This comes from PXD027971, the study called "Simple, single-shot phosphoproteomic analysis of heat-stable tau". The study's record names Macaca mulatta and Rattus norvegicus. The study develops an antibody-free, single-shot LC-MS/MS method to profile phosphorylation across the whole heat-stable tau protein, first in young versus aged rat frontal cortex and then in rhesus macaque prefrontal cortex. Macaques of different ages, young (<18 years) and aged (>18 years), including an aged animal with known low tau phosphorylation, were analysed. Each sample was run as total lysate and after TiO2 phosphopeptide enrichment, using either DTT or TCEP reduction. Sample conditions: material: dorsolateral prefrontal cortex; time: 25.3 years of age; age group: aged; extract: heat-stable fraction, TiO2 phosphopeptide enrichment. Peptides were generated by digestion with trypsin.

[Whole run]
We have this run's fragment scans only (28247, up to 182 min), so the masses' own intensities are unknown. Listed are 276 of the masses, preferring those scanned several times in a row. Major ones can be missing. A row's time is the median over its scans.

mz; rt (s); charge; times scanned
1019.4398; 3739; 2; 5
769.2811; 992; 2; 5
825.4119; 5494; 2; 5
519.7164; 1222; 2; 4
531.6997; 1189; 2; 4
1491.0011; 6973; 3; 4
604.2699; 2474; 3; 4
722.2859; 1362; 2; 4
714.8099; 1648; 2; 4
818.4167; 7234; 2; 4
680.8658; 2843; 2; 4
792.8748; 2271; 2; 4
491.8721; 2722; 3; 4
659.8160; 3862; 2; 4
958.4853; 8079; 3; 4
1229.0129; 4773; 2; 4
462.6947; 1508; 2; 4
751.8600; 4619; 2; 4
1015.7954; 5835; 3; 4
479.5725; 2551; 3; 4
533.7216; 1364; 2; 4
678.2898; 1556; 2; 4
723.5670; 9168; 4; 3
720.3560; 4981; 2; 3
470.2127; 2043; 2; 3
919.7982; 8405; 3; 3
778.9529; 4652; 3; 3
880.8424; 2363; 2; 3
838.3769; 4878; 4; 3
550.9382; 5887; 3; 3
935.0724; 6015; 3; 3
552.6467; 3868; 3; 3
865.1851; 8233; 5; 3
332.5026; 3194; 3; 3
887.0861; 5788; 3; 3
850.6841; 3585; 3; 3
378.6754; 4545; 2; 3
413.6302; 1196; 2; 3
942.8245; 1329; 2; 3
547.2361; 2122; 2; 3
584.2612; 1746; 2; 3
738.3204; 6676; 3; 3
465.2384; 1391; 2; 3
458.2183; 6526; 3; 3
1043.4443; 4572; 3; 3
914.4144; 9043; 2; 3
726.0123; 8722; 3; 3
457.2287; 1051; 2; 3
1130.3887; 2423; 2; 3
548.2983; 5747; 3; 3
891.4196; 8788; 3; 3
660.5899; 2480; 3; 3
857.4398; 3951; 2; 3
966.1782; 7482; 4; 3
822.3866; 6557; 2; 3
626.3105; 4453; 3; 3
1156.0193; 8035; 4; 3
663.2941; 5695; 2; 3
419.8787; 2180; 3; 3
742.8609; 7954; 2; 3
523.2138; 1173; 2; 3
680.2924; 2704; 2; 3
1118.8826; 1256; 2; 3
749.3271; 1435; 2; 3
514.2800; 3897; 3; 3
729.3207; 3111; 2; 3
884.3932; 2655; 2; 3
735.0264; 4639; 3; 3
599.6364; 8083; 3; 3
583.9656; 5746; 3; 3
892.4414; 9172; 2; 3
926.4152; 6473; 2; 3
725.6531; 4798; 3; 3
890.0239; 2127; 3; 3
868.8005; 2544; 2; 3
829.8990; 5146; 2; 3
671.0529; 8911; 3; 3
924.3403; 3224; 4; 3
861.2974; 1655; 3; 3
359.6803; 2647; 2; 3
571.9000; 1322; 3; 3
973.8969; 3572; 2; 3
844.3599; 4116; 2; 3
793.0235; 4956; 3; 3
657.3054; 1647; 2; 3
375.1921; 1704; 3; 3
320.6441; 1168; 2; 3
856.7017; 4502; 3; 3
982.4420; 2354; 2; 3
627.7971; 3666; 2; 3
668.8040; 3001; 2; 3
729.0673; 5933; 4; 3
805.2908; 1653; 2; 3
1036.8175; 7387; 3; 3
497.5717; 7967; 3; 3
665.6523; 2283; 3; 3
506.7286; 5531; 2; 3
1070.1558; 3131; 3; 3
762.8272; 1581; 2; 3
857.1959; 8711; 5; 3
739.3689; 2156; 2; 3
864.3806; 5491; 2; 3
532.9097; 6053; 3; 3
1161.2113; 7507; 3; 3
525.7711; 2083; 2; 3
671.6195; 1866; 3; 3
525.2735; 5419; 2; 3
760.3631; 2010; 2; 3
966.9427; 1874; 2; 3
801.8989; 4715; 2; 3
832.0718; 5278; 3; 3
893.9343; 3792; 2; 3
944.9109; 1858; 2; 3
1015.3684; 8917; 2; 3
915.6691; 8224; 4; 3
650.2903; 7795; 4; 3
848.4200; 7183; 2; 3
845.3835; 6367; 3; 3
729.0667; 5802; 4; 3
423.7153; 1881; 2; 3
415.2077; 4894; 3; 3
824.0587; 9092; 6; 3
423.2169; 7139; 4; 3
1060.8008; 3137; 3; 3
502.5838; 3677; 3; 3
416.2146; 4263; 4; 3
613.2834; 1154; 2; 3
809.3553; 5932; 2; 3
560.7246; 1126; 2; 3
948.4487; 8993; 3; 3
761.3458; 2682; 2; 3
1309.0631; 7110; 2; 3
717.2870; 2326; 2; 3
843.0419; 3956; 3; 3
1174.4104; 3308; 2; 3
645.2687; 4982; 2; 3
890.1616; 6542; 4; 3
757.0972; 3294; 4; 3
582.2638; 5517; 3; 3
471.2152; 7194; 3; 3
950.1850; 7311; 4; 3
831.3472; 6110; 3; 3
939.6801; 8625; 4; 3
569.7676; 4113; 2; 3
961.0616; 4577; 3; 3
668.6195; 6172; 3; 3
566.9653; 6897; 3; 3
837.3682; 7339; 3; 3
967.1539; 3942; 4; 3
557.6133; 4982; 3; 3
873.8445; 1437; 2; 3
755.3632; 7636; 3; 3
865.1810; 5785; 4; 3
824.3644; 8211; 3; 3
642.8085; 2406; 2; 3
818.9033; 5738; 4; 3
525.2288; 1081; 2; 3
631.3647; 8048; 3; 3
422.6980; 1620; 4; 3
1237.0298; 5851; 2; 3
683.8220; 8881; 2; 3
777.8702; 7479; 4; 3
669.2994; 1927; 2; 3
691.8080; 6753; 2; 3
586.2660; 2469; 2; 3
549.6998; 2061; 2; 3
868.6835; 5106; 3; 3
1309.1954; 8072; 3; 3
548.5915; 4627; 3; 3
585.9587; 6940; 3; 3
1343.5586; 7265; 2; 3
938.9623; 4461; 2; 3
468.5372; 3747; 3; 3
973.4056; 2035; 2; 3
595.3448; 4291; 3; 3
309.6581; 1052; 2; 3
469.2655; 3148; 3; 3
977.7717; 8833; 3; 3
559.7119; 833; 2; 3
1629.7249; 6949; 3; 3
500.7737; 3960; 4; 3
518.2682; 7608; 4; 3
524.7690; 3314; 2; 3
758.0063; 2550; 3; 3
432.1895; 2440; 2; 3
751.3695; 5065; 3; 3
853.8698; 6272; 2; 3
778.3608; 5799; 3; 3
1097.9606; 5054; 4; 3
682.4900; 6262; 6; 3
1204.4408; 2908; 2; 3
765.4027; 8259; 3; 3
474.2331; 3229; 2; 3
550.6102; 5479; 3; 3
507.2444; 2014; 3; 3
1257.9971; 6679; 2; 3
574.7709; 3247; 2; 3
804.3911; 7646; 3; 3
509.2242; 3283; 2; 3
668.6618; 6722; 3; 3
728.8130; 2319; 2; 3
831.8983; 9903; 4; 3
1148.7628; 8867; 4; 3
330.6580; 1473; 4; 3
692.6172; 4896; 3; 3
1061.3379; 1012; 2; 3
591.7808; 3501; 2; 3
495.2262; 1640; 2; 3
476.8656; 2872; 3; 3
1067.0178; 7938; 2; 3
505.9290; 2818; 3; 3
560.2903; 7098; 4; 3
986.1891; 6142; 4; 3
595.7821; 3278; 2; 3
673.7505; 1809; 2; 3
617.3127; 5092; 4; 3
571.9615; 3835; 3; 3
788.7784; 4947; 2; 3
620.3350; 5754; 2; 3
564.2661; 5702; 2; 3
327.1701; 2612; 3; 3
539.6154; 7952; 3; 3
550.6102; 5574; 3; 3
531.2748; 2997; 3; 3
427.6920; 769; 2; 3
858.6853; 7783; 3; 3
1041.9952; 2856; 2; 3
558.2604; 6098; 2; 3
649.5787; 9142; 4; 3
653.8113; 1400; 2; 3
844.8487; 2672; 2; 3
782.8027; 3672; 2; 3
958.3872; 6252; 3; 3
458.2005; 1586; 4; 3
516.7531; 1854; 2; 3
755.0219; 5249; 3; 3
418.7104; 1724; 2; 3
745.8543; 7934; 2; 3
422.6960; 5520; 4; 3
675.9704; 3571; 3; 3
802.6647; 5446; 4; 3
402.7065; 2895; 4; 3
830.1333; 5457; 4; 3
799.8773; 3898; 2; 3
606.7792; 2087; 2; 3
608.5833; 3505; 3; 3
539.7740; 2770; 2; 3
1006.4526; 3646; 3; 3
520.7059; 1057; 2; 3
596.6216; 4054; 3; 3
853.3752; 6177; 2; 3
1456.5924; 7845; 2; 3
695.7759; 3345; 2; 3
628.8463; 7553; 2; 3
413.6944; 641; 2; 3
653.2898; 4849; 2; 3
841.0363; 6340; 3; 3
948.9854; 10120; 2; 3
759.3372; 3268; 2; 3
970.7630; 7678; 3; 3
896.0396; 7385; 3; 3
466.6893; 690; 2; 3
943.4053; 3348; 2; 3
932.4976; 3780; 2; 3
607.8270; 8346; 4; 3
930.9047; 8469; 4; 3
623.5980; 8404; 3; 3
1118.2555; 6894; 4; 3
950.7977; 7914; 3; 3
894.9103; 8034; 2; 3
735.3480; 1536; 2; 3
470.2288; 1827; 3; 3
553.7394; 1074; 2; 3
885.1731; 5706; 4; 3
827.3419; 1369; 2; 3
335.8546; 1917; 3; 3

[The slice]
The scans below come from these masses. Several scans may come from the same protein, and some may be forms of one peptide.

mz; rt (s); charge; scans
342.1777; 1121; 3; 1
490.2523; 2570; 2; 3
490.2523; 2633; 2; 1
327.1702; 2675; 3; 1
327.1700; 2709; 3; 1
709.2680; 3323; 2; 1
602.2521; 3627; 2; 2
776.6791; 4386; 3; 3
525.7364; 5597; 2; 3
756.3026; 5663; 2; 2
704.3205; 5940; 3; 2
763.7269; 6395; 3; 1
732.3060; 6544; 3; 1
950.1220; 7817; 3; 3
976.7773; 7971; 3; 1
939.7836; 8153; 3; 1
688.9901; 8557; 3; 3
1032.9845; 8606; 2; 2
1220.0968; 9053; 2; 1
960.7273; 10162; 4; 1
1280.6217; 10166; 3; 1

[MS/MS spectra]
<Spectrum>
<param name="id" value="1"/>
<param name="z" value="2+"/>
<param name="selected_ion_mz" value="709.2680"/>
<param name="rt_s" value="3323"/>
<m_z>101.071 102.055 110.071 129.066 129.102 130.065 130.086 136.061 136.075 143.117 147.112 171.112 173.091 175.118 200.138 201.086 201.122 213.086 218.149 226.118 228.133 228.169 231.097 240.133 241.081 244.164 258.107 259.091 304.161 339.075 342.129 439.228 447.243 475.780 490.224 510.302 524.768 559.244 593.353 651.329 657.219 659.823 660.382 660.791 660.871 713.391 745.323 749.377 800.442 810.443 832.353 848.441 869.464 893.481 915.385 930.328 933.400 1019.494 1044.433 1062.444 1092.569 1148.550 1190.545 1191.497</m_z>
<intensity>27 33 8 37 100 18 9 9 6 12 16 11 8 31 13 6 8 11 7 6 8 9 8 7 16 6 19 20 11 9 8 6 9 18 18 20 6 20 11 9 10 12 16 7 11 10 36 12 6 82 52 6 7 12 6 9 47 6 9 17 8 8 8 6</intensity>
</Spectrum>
What it could be: {"GAEETSWS(+79.97)GEER": 0.99}
Source protein: SR-related CTD associated factor 1 (SCAF1, A0A5F7ZZI8)
Identified fragments: {"101.071": "a2", "102.055": "imm. E", "129.066": "b2", "175.118": "y1", "258.107": "b3", "304.161": "y2", "490.224": "y4", "559.244": "y5-H3PO4", "657.219": "y5", "745.323": "y6-H3PO4", "832.353": "y7-H3PO4", "930.328": "y7", "933.400": "y8-H3PO4", "1062.444": "y9-H3PO4", "1191.497": "y10-H3PO4"}

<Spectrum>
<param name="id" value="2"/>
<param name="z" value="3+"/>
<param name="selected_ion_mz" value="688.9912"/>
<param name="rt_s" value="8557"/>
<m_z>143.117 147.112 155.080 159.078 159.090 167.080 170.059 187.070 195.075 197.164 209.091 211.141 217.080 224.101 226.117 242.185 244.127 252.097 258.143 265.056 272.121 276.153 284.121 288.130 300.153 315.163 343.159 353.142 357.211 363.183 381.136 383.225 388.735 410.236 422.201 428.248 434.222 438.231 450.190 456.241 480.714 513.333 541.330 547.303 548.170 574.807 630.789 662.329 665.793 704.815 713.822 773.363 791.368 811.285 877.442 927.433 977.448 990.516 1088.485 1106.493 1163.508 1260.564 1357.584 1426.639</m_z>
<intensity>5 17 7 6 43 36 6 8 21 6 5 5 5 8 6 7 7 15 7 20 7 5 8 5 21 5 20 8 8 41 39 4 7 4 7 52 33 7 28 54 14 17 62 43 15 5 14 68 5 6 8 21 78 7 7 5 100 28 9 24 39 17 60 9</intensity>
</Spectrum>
What it could be: {"IKDALPS(+79.97)PGEWEDLASEK": 0.99}
Source protein: Nuclear receptor coactivator 7 (NCOA7, A0A5F8A6J1)
Identified fragments: {"147.112": "y1", "155.080": "int PG", "159.090": "imm. W", "187.070": "int DA", "211.141": "int LP", "217.080": "int SE", "242.185": "b2", "244.127": "int KD", "258.143": "y2-H2O", "265.056": "int PS(+79.97)", "276.153": "y2", "284.121": "int PGE", "300.153": "int DAL", "315.163": "int KDA", "357.211": "b3", "363.183": "y3", "410.236": "b4-H2O", "428.248": "b4", "434.222": "y4", "480.714": "y8-NH3^2+", "513.333": "a5", "541.330": "b5", "547.303": "y5", "548.170": "int PS(+79.97)PGE", "630.789": "y11^2+", "662.329": "y6", "713.822": "y13-H3PO4^2+", "773.363": "y7-H2O", "791.368": "y7", "927.433": "y17-H3PO4^2+", "977.448": "y8", "990.516": "b10-H3PO4", "1088.485": "b10", "1106.493": "y9", "1163.508": "y10", "1260.564": "y11", "1426.639": "y13-H3PO4"}

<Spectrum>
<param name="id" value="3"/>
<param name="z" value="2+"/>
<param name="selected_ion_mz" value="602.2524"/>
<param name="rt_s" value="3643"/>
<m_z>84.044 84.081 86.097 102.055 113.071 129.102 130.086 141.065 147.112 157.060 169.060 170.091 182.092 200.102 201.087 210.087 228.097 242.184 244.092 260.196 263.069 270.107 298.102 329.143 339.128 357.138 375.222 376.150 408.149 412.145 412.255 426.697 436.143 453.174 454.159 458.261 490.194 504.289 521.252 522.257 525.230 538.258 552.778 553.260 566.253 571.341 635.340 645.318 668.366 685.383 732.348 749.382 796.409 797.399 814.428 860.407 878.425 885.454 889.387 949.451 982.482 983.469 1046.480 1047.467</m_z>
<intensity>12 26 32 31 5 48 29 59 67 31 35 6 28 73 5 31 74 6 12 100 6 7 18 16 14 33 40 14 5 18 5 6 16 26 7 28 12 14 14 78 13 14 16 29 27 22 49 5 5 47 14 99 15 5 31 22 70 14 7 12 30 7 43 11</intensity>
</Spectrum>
What it could be: {"SS(+79.97)AENIM(+15.99)DLK": 0.75, "S(+79.97)SAENIM(+15.99)DLK": 0.20}
The site of the modification is ambiguous.
Source protein: Reticulon (RTN4, F6UZQ6)
Identified fragments under the best match: {"84.044": "imm. E-H2O", "84.081": "imm. K-NH3", "86.097": "imm. L/I", "102.055": "imm. E", "129.102": "y1-H2O", "130.086": "y1-NH3", "147.112": "y1", "157.060": "b2-H3PO4", "201.087": "int AE", "228.097": "b3-H3PO4", "242.184": "y2-H2O", "244.092": "int EN", "260.196": "y2", "263.069": "int M(+15.99)D", "357.138": "b4-H3PO4", "375.222": "y3", "376.150": "int IM(+15.99)D", "458.261": "y4-CH4SO", "490.194": "int NIM(+15.99)D", "522.257": "y4", "553.260": "parent-H3PO4^2+", "571.341": "y5-CH4SO", "635.340": "y5", "685.383": "y6-CH4SO", "749.382": "y6", "814.428": "y7-CH4SO", "860.407": "y7-H2O", "878.425": "y7"}

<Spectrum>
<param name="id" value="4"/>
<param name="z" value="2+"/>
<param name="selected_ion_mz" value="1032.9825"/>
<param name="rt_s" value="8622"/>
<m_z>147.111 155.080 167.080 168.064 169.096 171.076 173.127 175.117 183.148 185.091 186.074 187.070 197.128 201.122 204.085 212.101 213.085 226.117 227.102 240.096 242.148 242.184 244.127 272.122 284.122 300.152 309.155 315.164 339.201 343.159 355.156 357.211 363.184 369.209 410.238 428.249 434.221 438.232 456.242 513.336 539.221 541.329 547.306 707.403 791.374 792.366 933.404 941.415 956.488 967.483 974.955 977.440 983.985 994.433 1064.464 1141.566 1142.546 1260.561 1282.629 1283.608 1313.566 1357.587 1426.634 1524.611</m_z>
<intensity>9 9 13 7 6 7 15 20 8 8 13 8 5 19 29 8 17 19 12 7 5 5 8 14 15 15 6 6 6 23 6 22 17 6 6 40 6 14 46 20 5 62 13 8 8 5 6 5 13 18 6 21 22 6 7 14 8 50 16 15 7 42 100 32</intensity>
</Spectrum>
The same neutral mass as scan 2, at another charge. Shared peaks include that scan's b5, y1, y3, y4, y5, y7, y8 and y11.
What it could be: {"IKDALPS(+79.97)PGEWEDLASEK": 0.99}
Source protein: Nuclear receptor coactivator 7 (NCOA7, A0A5F8A6J1)
Identified fragments: {"147.111": "y1", "155.080": "int PG", "187.070": "int DA", "242.184": "b2", "244.127": "int KD", "284.122": "int PGE", "300.152": "int DAL", "315.164": "int KDA", "339.201": "b3-H2O", "357.211": "b3", "363.184": "y3", "410.238": "b4-H2O", "428.249": "b4", "434.221": "y4", "513.336": "a5", "541.329": "b5", "547.306": "y5", "707.403": "b7-H3PO4", "791.374": "y7", "977.440": "y8", "983.985": "parent-H3PO4^2+", "1260.561": "y11", "1426.634": "y13-H3PO4", "1524.611": "y13"}

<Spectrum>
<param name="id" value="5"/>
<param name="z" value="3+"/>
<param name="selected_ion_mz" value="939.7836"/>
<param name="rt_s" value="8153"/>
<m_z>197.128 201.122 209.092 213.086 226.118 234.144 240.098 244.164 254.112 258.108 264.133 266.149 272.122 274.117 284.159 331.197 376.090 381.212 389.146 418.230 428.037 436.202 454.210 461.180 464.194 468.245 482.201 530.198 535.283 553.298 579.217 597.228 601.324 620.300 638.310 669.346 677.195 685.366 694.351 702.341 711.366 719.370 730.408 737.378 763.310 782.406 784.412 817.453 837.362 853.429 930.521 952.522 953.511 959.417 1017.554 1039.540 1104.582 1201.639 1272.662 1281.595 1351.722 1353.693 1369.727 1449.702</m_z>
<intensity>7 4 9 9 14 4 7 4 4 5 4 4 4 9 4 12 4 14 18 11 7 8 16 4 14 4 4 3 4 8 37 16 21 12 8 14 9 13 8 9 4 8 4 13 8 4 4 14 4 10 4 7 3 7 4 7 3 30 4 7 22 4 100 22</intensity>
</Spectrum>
What it could be: {"QPSWDPS(+79.97)PVSSTVPAPSSLSAAAVSPSK": 0.70, "QPSWDPSPVS(+79.97)STVPAPSSLSAAAVSPSK": 0.05, "QPSWDPSPVSS(+79.97)TVPAPSSLSAAAVSPSK": 0.05}
The site of the modification is ambiguous.
Source protein: Reticulon (RTN4, F6UZQ6), if the peptide is right
Identified fragments under the best match: {"197.128": "int PV", "201.122": "int TV", "209.092": "b2-NH3", "213.086": "int DP", "226.118": "b2", "234.144": "y2", "254.112": "int PSS-H2O", "266.149": "int PAP", "272.122": "int PSS", "274.117": "int SW", "284.159": "int PVS", "331.197": "y3", "389.146": "int SWD", "418.230": "y4", "461.180": "int PS(+79.97)PV", "482.201": "b4-NH3", "553.298": "int PAPSSL", "597.228": "b5-NH3", "601.324": "y13^2+", "685.366": "y15^2+", "730.408": "y8", "930.521": "y10", "1017.554": "y11", "1104.582": "y12", "1201.639": "y13", "1272.662": "y14", "1351.722": "y15-H2O", "1369.727": "y15"}

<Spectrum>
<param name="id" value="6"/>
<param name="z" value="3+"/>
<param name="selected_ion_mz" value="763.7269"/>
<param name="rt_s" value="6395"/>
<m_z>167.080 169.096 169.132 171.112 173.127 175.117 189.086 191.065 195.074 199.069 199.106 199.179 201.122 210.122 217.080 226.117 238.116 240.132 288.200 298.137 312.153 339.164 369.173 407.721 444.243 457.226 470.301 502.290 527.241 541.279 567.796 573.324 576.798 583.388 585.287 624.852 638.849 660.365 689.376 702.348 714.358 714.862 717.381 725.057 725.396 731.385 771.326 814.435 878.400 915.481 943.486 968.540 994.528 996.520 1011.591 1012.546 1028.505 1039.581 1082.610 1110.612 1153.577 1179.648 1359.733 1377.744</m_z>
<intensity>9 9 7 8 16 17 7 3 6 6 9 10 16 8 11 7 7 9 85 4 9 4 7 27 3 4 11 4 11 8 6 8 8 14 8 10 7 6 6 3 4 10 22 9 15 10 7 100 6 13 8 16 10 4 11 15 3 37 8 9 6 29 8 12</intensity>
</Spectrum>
What it could be: {"TVIRLPSGSGAAS(+79.97)PTPGSAVDIR": 0.99}
Source protein: AHNAK nucleoprotein (AHNAK, F6S2X3)
Identified fragments: {"171.112": "int AV", "173.127": "a2", "175.117": "y1", "199.106": "int PT", "201.122": "b2", "288.200": "y2", "407.721": "y8^2+", "470.301": "b4", "502.290": "y4", "527.241": "int PGSAVD", "541.279": "y11-H3PO4^2+", "573.324": "y5", "576.798": "y12-H3PO4^2+", "583.388": "b5", "638.849": "b14-H3PO4^2+", "660.365": "y6", "689.376": "b15-H3PO4^2+", "717.381": "y7", "814.435": "y8", "915.481": "y9", "968.540": "b10", "994.528": "y10-H2O", "1011.591": "a11", "1039.581": "b11", "1110.612": "b12", "1179.648": "b13-H3PO4", "1377.744": "b15-H3PO4"}

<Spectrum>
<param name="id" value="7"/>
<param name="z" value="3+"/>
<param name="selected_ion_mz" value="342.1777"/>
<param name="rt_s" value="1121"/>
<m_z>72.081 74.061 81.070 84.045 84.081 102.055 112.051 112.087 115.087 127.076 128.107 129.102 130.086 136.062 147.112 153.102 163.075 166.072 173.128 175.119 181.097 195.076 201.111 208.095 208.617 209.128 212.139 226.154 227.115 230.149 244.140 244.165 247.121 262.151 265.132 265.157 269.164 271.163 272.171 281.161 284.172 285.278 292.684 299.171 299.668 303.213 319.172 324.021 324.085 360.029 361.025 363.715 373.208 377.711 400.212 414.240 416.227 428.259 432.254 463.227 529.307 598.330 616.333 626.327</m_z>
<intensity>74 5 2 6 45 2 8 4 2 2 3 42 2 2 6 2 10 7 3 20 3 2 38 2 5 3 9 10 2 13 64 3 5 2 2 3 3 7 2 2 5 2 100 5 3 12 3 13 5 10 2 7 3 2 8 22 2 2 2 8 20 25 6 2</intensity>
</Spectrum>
What it could be: unidentified

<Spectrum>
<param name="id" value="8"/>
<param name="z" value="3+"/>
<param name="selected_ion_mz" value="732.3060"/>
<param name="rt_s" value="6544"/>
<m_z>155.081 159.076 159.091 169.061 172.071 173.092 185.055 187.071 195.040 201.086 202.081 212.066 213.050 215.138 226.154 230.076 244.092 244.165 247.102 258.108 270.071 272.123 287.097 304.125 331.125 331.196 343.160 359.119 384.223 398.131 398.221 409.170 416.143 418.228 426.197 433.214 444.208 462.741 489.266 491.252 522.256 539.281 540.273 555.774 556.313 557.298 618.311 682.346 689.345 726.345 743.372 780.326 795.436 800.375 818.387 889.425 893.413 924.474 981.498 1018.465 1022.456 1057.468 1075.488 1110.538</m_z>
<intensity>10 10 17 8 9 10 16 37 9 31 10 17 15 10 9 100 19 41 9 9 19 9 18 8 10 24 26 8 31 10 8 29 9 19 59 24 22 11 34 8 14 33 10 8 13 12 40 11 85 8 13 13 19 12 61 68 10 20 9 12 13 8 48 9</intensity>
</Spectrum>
What it could be: {"S(+79.97)SKASLGS(+79.97)LEGEAEAEASSPK": 0.30, "SSKAS(+79.97)LGS(+79.97)LEGEAEAEASSPK": 0.30, "SS(+79.97)KASLGS(+79.97)LEGEAEAEASSPK": 0.15, "S(+79.97)SKAS(+79.97)LGSLEGEAEAEASSPK": 0.05}
The site of the modification is ambiguous.
Source protein: AHNAK nucleoprotein (AHNAK, F6S2X3), if the peptide is right
Identified fragments under the best match: {"226.154": "y2-H2O", "244.165": "y2", "258.108": "int GEA", "272.123": "int AEA", "331.196": "y3", "343.160": "int ASSP", "418.228": "y4", "489.266": "y5", "556.313": "b6-H3PO4", "618.311": "y6", "689.345": "y7", "780.326": "b8-H3PO4", "800.375": "y8-H2O", "818.387": "y8", "889.425": "y9", "893.413": "b9-H3PO4", "1018.465": "y10", "1022.456": "b10-H3PO4", "1057.468": "y11-H2O", "1075.488": "y11"}

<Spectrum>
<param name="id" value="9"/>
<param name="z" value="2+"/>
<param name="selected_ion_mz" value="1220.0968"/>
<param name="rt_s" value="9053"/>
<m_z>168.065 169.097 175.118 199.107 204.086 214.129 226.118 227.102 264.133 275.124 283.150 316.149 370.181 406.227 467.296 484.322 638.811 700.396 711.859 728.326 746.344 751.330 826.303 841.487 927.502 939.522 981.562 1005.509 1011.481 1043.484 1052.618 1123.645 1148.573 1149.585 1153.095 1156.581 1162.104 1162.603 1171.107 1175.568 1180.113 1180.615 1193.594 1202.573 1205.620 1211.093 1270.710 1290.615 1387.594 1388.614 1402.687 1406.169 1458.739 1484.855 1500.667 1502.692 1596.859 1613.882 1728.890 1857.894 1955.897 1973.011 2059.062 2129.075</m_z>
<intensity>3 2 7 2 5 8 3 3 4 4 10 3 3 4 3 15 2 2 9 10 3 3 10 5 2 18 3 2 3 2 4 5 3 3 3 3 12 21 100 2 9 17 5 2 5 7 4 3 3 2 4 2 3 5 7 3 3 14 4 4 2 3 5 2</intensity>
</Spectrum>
What it could be: {"RGS(+79.97)SGSVDETLFALPAASEPVIR": 0.95}
Source protein: Reticulon (RTN4, F6UZQ6)
Identified fragments: {"169.097": "int PA", "175.118": "y1", "199.107": "int EP-CO", "214.129": "b2", "227.102": "int EP", "283.150": "b3-H3PO4", "370.181": "b4-H3PO4", "467.296": "y4-NH3", "484.322": "y4", "700.396": "y6", "728.326": "b8-H3PO4", "826.303": "b8", "939.522": "y9", "1123.645": "y11", "1171.107": "parent-H3PO4^2+", "1211.093": "parent-H2O^2+", "1270.710": "y12", "1387.594": "b13", "1402.687": "b14-H3PO4", "1500.667": "b14", "1596.859": "y15-NH3", "1613.882": "y15", "1857.894": "b19-H3PO4", "2059.062": "y20"}

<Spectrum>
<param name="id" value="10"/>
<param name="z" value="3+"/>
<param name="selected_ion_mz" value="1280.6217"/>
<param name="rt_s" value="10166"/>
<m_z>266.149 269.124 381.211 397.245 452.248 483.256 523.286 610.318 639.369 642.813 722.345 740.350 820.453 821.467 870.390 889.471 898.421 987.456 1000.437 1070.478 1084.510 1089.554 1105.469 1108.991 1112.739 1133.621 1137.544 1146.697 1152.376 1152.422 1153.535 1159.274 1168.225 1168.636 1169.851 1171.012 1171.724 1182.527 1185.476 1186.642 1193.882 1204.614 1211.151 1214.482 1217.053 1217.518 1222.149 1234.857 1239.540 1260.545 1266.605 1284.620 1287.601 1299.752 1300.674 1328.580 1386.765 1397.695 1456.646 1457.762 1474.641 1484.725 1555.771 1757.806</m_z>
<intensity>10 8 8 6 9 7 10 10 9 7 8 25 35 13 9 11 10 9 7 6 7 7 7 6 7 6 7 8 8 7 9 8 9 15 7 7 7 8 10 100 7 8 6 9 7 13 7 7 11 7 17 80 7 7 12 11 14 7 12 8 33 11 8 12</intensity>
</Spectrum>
What it could be: {"EQPGNTISAGQEDFPSVLLETAASLPSLS(+79.97)PLSAASFK": 0.90}
Source protein: Reticulon (RTN4, F6UZQ6)
Identified fragments: {"269.124": "int PGN", "381.211": "y3", "397.245": "int PSVL", "452.248": "y4", "483.256": "int PGNTI", "523.286": "y5", "610.318": "y6", "639.369": "int PSVLLE", "642.813": "y12^2+", "722.345": "b7-H2O", "740.350": "b7", "820.453": "y8", "889.471": "y9-H3PO4", "898.421": "b9", "987.456": "y9", "1186.642": "y12-H3PO4", "1266.605": "y12-H2O", "1284.620": "y12", "1386.765": "y14-H3PO4", "1397.695": "y13", "1474.641": "b14", "1484.725": "y14", "1555.771": "y15", "1757.806": "b17"}

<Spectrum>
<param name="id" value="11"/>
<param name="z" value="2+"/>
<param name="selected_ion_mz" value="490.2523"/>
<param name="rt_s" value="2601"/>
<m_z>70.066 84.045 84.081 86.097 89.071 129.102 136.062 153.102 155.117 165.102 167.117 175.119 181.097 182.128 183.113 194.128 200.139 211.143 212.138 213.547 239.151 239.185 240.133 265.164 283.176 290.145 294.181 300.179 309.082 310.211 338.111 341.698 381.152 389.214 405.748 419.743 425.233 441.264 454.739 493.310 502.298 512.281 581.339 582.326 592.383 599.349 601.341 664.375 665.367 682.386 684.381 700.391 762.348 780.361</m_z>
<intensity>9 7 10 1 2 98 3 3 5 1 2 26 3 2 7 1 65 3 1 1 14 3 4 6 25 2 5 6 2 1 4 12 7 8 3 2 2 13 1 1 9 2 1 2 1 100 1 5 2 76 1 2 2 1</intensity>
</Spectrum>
What it could be: {"AKT(+79.97)PLVDR": 0.99}
Source protein: Reticulon (RTN4, F6UZQ6)
Identified fragments: {"70.066": "imm. P", "84.081": "imm. K-NH3", "86.097": "imm. L/I", "175.119": "y1", "182.128": "b2-H2O", "183.113": "b2-NH3", "200.139": "b2", "211.143": "int PL", "283.176": "b3-H3PO4", "290.145": "y2", "300.179": "y5^2+", "310.211": "int PLV", "341.698": "y6-H3PO4^2+", "381.152": "b3", "389.214": "y3", "405.748": "y7-H3PO4^2+", "441.264": "parent-H3PO4^2+", "493.310": "b5-H3PO4", "502.298": "y4", "581.339": "y5-H2O", "582.326": "y5-NH3", "592.383": "b6-H3PO4", "599.349": "y5", "682.386": "y6-H3PO4", "762.348": "y6-H2O", "780.361": "y6"}

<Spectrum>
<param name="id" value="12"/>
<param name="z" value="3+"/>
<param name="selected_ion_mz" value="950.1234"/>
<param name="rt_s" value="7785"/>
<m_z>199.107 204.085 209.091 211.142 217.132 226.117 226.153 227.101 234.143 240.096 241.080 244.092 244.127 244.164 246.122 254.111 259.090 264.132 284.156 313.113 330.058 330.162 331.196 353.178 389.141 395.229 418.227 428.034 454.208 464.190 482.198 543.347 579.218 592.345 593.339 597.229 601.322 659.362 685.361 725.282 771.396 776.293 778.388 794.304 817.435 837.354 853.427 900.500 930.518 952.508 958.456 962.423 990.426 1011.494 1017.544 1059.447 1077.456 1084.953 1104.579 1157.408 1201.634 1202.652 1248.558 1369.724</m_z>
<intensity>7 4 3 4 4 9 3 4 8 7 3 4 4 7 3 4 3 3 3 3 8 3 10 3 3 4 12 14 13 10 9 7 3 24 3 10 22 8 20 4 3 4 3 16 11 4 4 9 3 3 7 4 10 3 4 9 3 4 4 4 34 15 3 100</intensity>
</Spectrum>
What it could be: {"QPSWDQS(+79.97)PVSSTVPAPSSLSAAAVSPSK": 0.75, "QPSWDQSPVSS(+79.97)TVPAPSSLSAAAVSPSK": 0.05, "QPSWDQSPVS(+79.97)STVPAPSSLSAAAVSPSK": 0.05}
The site of the modification is ambiguous.
Source protein: a variant or close relative of Reticulon (RTN4, F6UZQ6)
Identified fragments under the best match: {"209.091": "b2-NH3", "226.117": "b2", "234.143": "y2", "244.092": "int DQ", "284.156": "int PVS", "331.196": "y3", "353.178": "int PAPS", "389.141": "int SWD", "418.227": "y4", "482.198": "b4-NH3", "597.229": "b5-NH3", "601.322": "y13^2+", "659.362": "y7", "685.361": "y15^2+", "725.282": "b6-NH3", "817.435": "y9", "930.518": "y10", "1017.544": "y11", "1104.579": "y12", "1201.634": "y13", "1369.724": "y15"}

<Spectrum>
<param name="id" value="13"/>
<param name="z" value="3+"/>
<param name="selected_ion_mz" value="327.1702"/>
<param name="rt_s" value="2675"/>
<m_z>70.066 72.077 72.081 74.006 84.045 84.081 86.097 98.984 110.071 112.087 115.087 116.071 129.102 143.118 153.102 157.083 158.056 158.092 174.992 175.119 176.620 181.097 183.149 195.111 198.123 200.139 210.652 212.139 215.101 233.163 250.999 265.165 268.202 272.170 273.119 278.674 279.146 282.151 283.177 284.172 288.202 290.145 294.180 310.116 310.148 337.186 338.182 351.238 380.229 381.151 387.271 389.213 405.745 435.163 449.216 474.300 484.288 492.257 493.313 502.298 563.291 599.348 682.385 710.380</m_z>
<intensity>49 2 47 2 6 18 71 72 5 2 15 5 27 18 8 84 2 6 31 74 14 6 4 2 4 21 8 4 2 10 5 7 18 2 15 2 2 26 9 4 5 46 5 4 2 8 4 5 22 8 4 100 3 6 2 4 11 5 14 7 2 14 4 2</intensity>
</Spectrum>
The same neutral mass as scan 11, at another charge. Shared peaks include scan 11's b2, b3, y1, y2, y3, y4 and y5.
What it could be: {"AKT(+79.97)PLVDR": 0.99}
Source protein: Reticulon (RTN4, F6UZQ6)
Identified fragments: {"70.066": "imm. P", "72.081": "imm. V", "84.081": "imm. K-NH3", "86.097": "imm. L/I", "112.087": "imm. R-NH3", "158.092": "y1-NH3", "175.119": "y1", "195.111": "y3^2+", "200.139": "b2", "215.101": "int VD", "273.119": "y2-NH3", "283.177": "b3-H3PO4", "290.145": "y2", "310.116": "int KT(+79.97)", "380.229": "b4-H3PO4", "381.151": "b3", "389.213": "y3", "405.745": "y7-H3PO4^2+", "484.288": "y4-H2O", "493.313": "b5-H3PO4", "502.298": "y4", "599.348": "y5", "682.385": "y6-H3PO4"}

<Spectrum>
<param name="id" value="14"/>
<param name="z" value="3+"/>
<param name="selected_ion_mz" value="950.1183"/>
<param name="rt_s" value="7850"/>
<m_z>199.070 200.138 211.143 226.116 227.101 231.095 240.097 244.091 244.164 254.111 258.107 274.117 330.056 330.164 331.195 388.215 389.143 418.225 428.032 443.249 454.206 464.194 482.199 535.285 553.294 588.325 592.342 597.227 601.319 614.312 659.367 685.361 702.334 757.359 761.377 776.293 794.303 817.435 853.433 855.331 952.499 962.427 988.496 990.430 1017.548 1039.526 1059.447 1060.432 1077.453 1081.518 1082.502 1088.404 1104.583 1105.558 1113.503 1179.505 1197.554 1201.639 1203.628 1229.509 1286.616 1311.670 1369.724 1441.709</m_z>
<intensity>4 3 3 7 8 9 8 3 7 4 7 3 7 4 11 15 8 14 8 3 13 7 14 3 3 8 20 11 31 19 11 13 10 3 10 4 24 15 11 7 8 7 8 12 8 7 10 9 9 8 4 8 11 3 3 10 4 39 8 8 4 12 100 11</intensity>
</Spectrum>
What it could be: {"QPSWDQS(+79.97)PVSSTVPAPSSLSAAAVSPSK": 0.85}
Source protein: a variant or close relative of Reticulon (RTN4, F6UZQ6)
Identified fragments: {"226.116": "b2", "244.091": "int DQ", "274.117": "int SW", "331.195": "y3", "389.143": "int SWD", "418.225": "y4", "482.199": "b4-NH3", "553.294": "int PAPSSL", "588.325": "y6", "597.227": "b5-NH3", "601.319": "y13^2+", "659.367": "y7", "685.361": "y15^2+", "817.435": "y9", "1017.548": "y11", "1088.404": "b9-NH3", "1104.583": "y12", "1201.639": "y13", "1369.724": "y15"}

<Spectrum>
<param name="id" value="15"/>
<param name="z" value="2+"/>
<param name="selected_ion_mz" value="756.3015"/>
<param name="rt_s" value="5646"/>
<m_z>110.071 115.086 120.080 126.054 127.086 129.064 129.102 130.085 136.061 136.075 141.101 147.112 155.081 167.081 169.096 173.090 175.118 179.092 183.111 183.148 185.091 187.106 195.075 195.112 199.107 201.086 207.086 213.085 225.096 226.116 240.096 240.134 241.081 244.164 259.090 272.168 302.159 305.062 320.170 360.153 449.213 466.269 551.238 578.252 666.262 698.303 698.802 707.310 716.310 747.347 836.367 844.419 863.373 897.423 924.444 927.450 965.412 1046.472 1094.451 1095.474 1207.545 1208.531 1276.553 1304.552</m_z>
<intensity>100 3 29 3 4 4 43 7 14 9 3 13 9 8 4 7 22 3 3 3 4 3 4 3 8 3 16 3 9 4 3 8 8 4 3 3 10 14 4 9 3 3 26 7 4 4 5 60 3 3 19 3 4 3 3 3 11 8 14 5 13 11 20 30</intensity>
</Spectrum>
What it could be: {"HS(+79.97)LEEGLDMMNR": 0.99}
Source protein: Family with sequence similarity 122B isoform 1 (FAM122B, H9Z5R7)
Identified fragments: {"110.071": "imm. H", "175.118": "y1", "207.086": "b2-H3PO4", "241.081": "int EE-H2O", "259.090": "int EE", "305.062": "b2", "320.170": "b3-H3PO4", "360.153": "int LDM", "449.213": "b4-H3PO4", "551.238": "y4", "578.252": "b5-H3PO4", "666.262": "y5", "707.310": "parent-H3PO4^2+", "836.367": "y7", "863.373": "b8-H3PO4", "965.412": "y8", "1094.451": "y9", "1207.545": "y10", "1276.553": "y11-H3PO4"}

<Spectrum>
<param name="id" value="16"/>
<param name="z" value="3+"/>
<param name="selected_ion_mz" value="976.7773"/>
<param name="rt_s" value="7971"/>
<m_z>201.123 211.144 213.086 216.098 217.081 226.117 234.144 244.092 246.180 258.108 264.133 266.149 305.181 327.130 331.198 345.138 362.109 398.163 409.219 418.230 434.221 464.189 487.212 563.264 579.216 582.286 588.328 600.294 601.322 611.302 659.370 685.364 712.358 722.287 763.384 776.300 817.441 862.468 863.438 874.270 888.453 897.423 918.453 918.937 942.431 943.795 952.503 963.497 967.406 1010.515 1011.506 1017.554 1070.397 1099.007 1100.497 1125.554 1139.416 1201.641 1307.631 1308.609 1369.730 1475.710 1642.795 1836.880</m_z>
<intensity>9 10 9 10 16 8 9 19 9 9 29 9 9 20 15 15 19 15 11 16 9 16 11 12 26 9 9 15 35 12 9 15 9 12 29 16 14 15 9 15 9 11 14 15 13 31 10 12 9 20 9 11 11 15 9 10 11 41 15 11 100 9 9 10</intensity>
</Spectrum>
What it could be: {"QPSWDQS(+79.97)PVSS(+79.97)TVPAPSSLSAAAVSPSK": 0.25, "QPSWDQS(+79.97)PVS(+79.97)STVPAPSSLSAAAVSPSK": 0.20, "QPS(+79.97)WDQS(+79.97)PVSSTVPAPSSLSAAAVSPSK": 0.20, "QPS(+79.97)WDQSPVSS(+79.97)TVPAPSSLSAAAVSPSK": 0.05}
The site of the modification is ambiguous.
Source protein: a variant or close relative of Reticulon (RTN4, F6UZQ6), if the peptide is right
Identified fragments under the best match: {"226.117": "b2", "234.144": "y2", "266.149": "int PAP", "331.198": "y3", "409.219": "y9^2+", "418.230": "y4", "588.328": "y6", "601.322": "y13^2+", "659.370": "y7", "685.364": "y15^2+", "817.441": "y9", "863.438": "y19-H3PO4^2+", "1010.515": "y21^2+", "1017.554": "y11", "1201.641": "y13", "1369.730": "y15"}

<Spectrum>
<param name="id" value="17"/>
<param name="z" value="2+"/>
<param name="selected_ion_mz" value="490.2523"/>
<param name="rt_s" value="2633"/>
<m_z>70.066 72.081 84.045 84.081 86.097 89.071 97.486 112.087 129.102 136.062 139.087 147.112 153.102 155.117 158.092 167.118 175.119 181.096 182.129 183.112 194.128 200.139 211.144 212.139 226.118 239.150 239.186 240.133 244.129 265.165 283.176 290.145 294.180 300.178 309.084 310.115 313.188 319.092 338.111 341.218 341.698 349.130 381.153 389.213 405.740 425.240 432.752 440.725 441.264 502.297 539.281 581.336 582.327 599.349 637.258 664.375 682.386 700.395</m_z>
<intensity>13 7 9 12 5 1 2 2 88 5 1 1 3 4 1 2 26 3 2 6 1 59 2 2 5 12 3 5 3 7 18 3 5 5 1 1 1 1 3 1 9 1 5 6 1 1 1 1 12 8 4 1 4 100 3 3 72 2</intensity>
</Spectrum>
Same precursor as scan 11. Shared peaks include scan 11's b2, b3, y1, y2, y3, y4, y5 and y5^2+.
What it could be: {"AKT(+79.97)PLVDR": 0.99}
Source protein: Reticulon (RTN4, F6UZQ6)
Identified fragments: {"70.066": "imm. P", "72.081": "imm. V", "84.081": "imm. K-NH3", "86.097": "imm. L/I", "112.087": "imm. R-NH3", "158.092": "y1-NH3", "175.119": "y1", "182.129": "b2-H2O", "183.112": "b2-NH3", "200.139": "b2", "211.144": "int PL", "283.176": "b3-H3PO4", "290.145": "y2", "300.178": "y5^2+", "310.115": "int KT(+79.97)", "341.698": "y6-H3PO4^2+", "381.153": "b3", "389.213": "y3", "405.740": "y7-H3PO4^2+", "425.240": "int PLVD", "441.264": "parent-H3PO4^2+", "502.297": "y4", "581.336": "y5-H2O", "582.327": "y5-NH3", "599.349": "y5", "682.386": "y6-H3PO4"}

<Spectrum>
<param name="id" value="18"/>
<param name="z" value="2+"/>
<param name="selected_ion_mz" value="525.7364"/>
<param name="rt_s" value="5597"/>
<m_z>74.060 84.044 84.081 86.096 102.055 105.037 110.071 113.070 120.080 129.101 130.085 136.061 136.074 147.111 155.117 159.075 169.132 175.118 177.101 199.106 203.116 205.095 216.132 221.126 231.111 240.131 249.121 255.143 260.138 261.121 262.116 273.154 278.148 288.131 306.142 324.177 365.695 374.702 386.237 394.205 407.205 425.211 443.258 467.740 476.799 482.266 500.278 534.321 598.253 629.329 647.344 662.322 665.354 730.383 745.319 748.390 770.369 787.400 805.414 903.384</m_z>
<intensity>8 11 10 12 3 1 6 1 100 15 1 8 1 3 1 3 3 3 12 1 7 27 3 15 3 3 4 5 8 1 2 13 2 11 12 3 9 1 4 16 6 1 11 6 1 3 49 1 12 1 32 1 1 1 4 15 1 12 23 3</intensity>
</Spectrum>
What it could be: {"FGTFGGLGS(+79.97)K": 0.99}
Source protein: AHNAK nucleoprotein (AHNAK, F6S2X3)
Identified fragments: {"74.060": "imm. T", "84.081": "imm. K-NH3", "86.096": "imm. L/I", "120.080": "imm. F", "129.101": "y1-H2O", "130.085": "y1-NH3", "147.111": "y1", "159.075": "int GT", "177.101": "a2", "205.095": "b2", "216.132": "y2-H3PO4", "221.126": "int TF-CO", "231.111": "int TF-H2O", "249.121": "int TF", "262.116": "y5-H2O^2+", "273.154": "y3-H3PO4", "278.148": "a3", "288.131": "b3-H2O", "306.142": "b3", "324.177": "y7-H3PO4^2+", "374.702": "y8-H3PO4^2+", "386.237": "y4-H3PO4", "443.258": "y5-H3PO4", "500.278": "y6-H3PO4", "598.253": "y6", "647.344": "y7-H3PO4", "662.322": "b7-H2O", "745.319": "y7", "748.390": "y8-H3PO4", "805.414": "y9-H3PO4", "903.384": "y9"}

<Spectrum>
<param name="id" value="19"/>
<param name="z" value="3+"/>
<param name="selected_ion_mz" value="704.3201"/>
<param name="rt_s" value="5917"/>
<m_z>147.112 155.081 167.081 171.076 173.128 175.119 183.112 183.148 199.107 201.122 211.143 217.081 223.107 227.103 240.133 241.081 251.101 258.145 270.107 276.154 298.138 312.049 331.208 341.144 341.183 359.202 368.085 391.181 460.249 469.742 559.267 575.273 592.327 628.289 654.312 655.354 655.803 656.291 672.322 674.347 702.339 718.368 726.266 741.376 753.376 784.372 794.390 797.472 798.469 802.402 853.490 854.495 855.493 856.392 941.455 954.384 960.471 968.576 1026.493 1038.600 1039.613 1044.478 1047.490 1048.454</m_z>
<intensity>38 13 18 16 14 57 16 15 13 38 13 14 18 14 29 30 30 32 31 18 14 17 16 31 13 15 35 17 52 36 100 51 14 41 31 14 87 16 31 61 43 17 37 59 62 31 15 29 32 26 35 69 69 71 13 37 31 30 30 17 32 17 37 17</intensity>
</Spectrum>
What it could be: {"NLHQSGFS(+79.97)LSGTQVDEGVR": 0.75, "NLHQS(+79.97)GFSLSGTQVDEGVR": 0.10}
The site of the modification is ambiguous.
Source protein: Amidohydrolase-related domain-containing protein (EGK_16989, A0A8J8XZM9)
Identified fragments under the best match: {"175.119": "y1", "331.208": "y3", "460.249": "y4", "575.273": "y5", "674.347": "y6", "784.372": "b7", "802.402": "y7", "960.471": "y9"}

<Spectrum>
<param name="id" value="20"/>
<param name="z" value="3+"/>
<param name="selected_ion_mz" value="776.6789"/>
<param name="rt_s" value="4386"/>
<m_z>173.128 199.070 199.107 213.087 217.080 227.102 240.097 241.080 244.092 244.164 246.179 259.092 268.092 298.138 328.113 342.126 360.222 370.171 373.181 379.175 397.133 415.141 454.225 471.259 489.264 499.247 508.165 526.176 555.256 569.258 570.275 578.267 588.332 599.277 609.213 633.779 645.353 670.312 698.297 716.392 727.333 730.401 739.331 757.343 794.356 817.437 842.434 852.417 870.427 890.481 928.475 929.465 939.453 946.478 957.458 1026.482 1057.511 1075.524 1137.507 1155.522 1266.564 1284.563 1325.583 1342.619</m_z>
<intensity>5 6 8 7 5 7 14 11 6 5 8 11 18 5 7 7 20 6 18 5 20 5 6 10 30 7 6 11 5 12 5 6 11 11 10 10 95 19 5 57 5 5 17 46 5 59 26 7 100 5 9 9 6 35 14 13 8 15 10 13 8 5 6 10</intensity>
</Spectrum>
What it could be: {"SERPEASLSS(+79.97)EEETAGVENVK": 0.95}
Source protein: Protein tyrosine phosphatase receptor type N2 (PTPRN2, F6UWH5)
Identified fragments: {"199.070": "b2-H2O", "199.107": "int PE-CO", "217.080": "b2", "227.102": "int PE", "241.080": "int EE-H2O", "244.092": "int EN", "246.179": "y2", "259.092": "int EE", "298.138": "int PEA", "360.222": "y3", "370.171": "b7-H2O^2+", "373.181": "b3", "379.175": "b7^2+", "489.264": "y4", "578.267": "b11-H3PO4^2+", "588.332": "y5", "599.277": "b5", "645.353": "y6", "670.312": "b6", "716.392": "y7", "739.331": "b7-H2O", "757.343": "b7", "817.437": "y8", "842.434": "a8", "852.417": "b8-H2O", "870.427": "b8", "928.475": "y9-H2O", "929.465": "a9", "939.453": "b9-H2O", "946.478": "y9", "957.458": "b9", "1026.482": "b10-H3PO4", "1057.511": "y10-H2O", "1075.524": "y10", "1155.522": "b11-H3PO4", "1284.563": "b12-H3PO4"}

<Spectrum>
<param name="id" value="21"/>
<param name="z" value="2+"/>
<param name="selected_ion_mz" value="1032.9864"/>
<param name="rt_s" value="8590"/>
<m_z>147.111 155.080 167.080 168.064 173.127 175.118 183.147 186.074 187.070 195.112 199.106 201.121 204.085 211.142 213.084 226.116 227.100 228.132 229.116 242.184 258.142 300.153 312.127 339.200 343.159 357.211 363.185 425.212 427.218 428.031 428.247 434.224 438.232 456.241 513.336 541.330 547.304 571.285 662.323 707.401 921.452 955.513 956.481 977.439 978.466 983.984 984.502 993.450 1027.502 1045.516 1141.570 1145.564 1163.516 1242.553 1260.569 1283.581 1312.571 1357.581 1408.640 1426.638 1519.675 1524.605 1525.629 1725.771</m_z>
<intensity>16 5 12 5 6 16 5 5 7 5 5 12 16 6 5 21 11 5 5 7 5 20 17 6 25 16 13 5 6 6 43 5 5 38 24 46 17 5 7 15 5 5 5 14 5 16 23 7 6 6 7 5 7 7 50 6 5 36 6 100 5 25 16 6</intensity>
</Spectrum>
Same neutral mass as scan 2, in a different charge state. Recurring here: that scan's y1, y3, y4, y5, y6, y8, y10 and y11.
What it could be: {"IKDALPS(+79.97)PGEWEDLASEK": 0.90}
Source protein: Nuclear receptor coactivator 7 (NCOA7, A0A5F8A6J1)
Identified fragments: {"147.111": "y1", "155.080": "int PG", "183.147": "int LP-CO", "187.070": "int DA", "201.121": "int DL-CO", "211.142": "int LP", "229.116": "int DL", "242.184": "b2", "258.142": "y2-H2O", "300.153": "int DAL", "339.200": "b3-H2O", "357.211": "b3", "363.185": "y3", "428.247": "b4", "434.224": "y4", "513.336": "a5", "541.330": "b5", "547.304": "y5", "662.323": "y6", "707.401": "b7-H3PO4", "977.439": "y8", "983.984": "parent-H3PO4^2+", "1163.516": "y10", "1242.553": "y11-H2O", "1260.569": "y11", "1426.638": "y13-H3PO4", "1524.605": "y13", "1725.771": "y16-H3PO4"}

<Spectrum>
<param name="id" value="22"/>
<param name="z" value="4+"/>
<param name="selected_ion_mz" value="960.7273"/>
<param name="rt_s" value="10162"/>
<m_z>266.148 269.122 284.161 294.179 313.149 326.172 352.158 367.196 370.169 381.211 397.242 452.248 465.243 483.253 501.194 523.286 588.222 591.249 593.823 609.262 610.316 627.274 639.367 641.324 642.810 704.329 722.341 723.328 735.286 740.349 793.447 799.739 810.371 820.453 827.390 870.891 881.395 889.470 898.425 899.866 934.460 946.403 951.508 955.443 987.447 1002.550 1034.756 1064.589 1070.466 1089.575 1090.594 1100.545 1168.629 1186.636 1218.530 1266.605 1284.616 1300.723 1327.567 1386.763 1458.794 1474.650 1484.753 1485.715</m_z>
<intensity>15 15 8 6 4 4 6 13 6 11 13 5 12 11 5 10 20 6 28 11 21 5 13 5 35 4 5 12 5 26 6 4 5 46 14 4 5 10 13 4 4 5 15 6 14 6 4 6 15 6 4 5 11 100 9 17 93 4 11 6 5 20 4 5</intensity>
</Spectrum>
Same neutral mass as scan 10, in a different charge state and at about the same time. Recurring here: that scan's y4, y5, y6, y8, y9, y12, y12^2+ and y14.
What it could be: {"EQPGNTISAGQEDFPSVLLETAASLPSLS(+79.97)PLSAASFK": 0.90}
Source protein: Reticulon (RTN4, F6UZQ6)
Identified fragments: {"266.148": "int PSV-H2O", "269.122": "int PGN", "284.161": "int PSV", "294.179": "y2", "370.169": "int PGNT", "381.211": "y3", "397.242": "int PSVL", "452.248": "y4", "483.253": "int PGNTI", "523.286": "y5", "593.823": "y12-H3PO4^2+", "609.262": "b6-H2O", "610.316": "y6", "627.274": "b6", "639.367": "int PSVLLE", "642.810": "y12^2+", "722.341": "b7-H2O", "723.328": "b7-NH3", "740.349": "b7", "810.371": "b8-NH3", "820.453": "y8", "827.390": "b8", "881.395": "b9-NH3", "889.470": "y9-H3PO4", "898.425": "b9", "955.443": "b10", "987.447": "y9", "1002.550": "y10-H3PO4", "1089.575": "y11-H3PO4", "1100.545": "y10", "1186.636": "y12-H3PO4", "1266.605": "y12-H2O", "1284.616": "y12", "1327.567": "b13", "1386.763": "y14-H3PO4", "1474.650": "b14", "1484.753": "y14"}

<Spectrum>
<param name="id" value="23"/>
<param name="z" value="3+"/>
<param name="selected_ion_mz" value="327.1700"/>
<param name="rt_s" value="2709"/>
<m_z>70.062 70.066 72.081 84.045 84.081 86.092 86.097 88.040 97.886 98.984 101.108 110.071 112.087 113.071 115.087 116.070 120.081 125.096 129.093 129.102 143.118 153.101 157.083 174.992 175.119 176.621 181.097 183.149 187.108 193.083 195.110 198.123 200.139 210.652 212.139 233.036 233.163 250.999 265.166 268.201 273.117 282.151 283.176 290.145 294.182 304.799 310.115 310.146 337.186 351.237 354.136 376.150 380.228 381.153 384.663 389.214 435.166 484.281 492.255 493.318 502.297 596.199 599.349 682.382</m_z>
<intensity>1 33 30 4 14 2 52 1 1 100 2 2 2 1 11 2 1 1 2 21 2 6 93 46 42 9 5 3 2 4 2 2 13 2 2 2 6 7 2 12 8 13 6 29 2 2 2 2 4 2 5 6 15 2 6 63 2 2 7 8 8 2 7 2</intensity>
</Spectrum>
The same precursor as scan 13. Shared peaks include that scan's b2, b3, y1, y2, y3, y3^2+, y4 and y5.
What it could be: {"AKT(+79.97)PLVDR": 0.99}
Source protein: Reticulon (RTN4, F6UZQ6)
Identified fragments: {"70.066": "imm. P", "72.081": "imm. V", "84.081": "imm. K-NH3", "86.097": "imm. L/I", "88.040": "imm. D", "101.108": "imm. K", "112.087": "imm. R-NH3", "175.119": "y1", "195.110": "y3^2+", "200.139": "b2", "273.117": "y2-NH3", "283.176": "b3-H3PO4", "290.145": "y2", "310.115": "int KT(+79.97)", "380.228": "b4-H3PO4", "381.153": "b3", "389.214": "y3", "502.297": "y4", "599.349": "y5", "682.382": "y6-H3PO4"}

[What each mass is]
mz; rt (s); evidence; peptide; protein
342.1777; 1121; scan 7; unknown; -
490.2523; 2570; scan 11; AKT(+79.97)PLVDR; RTN4
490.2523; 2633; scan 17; AKT(+79.97)PLVDR; RTN4
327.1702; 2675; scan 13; AKT(+79.97)PLVDR; RTN4
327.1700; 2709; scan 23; AKT(+79.97)PLVDR; RTN4
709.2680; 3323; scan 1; GAEETSWS(+79.97)GEER; SCAF1
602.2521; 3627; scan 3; SS(+79.97)AENIM(+15.99)DLK (site uncertain); RTN4
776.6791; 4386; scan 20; SERPEASLSS(+79.97)EEETAGVENVK; PTPRN2
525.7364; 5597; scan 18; FGTFGGLGS(+79.97)K; AHNAK
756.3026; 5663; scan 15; HS(+79.97)LEEGLDMMNR; FAM122B
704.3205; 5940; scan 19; NLHQSGFS(+79.97)LSGTQVDEGVR (site uncertain); Amidohydrolase-related domain-containing protein (A0A8J8XZM9)
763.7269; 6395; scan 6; TVIRLPSGSGAAS(+79.97)PTPGSAVDIR; AHNAK
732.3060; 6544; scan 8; S(+79.97)SKASLGS(+79.97)LEGEAEAEASSPK (only a guess); AHNAK, if the peptide is right
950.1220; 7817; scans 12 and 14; QPSWDQS(+79.97)PVSSTVPAPSSLSAAAVSPSK; a variant or close relative of RTN4
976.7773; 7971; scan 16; QPSWDQS(+79.97)PVSS(+79.97)TVPAPSSLSAAAVSPSK (only a guess); a variant or close relative of RTN4, if the peptide is right
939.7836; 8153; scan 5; QPSWDPS(+79.97)PVSSTVPAPSSLSAAAVSPSK (uncertain); RTN4, if the peptide is right
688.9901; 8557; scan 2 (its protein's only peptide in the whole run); IKDALPS(+79.97)PGEWEDLASEK; NCOA7 (rests on one peptide)
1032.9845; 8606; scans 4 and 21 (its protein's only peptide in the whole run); IKDALPS(+79.97)PGEWEDLASEK; NCOA7 (rests on one peptide)
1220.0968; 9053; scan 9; RGS(+79.97)SGSVDETLFALPAASEPVIR; RTN4
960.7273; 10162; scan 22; EQPGNTISAGQEDFPSVLLETAASLPSLS(+79.97)PLSAASFK; RTN4
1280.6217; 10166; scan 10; EQPGNTISAGQEDFPSVLLETAASLPSLS(+79.97)PLSAASFK; RTN4

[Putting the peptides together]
- Scans 3, 9, 10, 11, 12, 13, 14, 17, 22 and 23: 5 peptides of Reticulon (RTN4, F6UZQ6) or of its close relatives. Scans 5 and 16 may belong here too.
- Scans 6 and 18: 2 peptides of AHNAK nucleoprotein (AHNAK, F6S2X3). These scans cover residues 205-227 and 5757-5766 of its 5825 residues. Scan 8 may belong here too.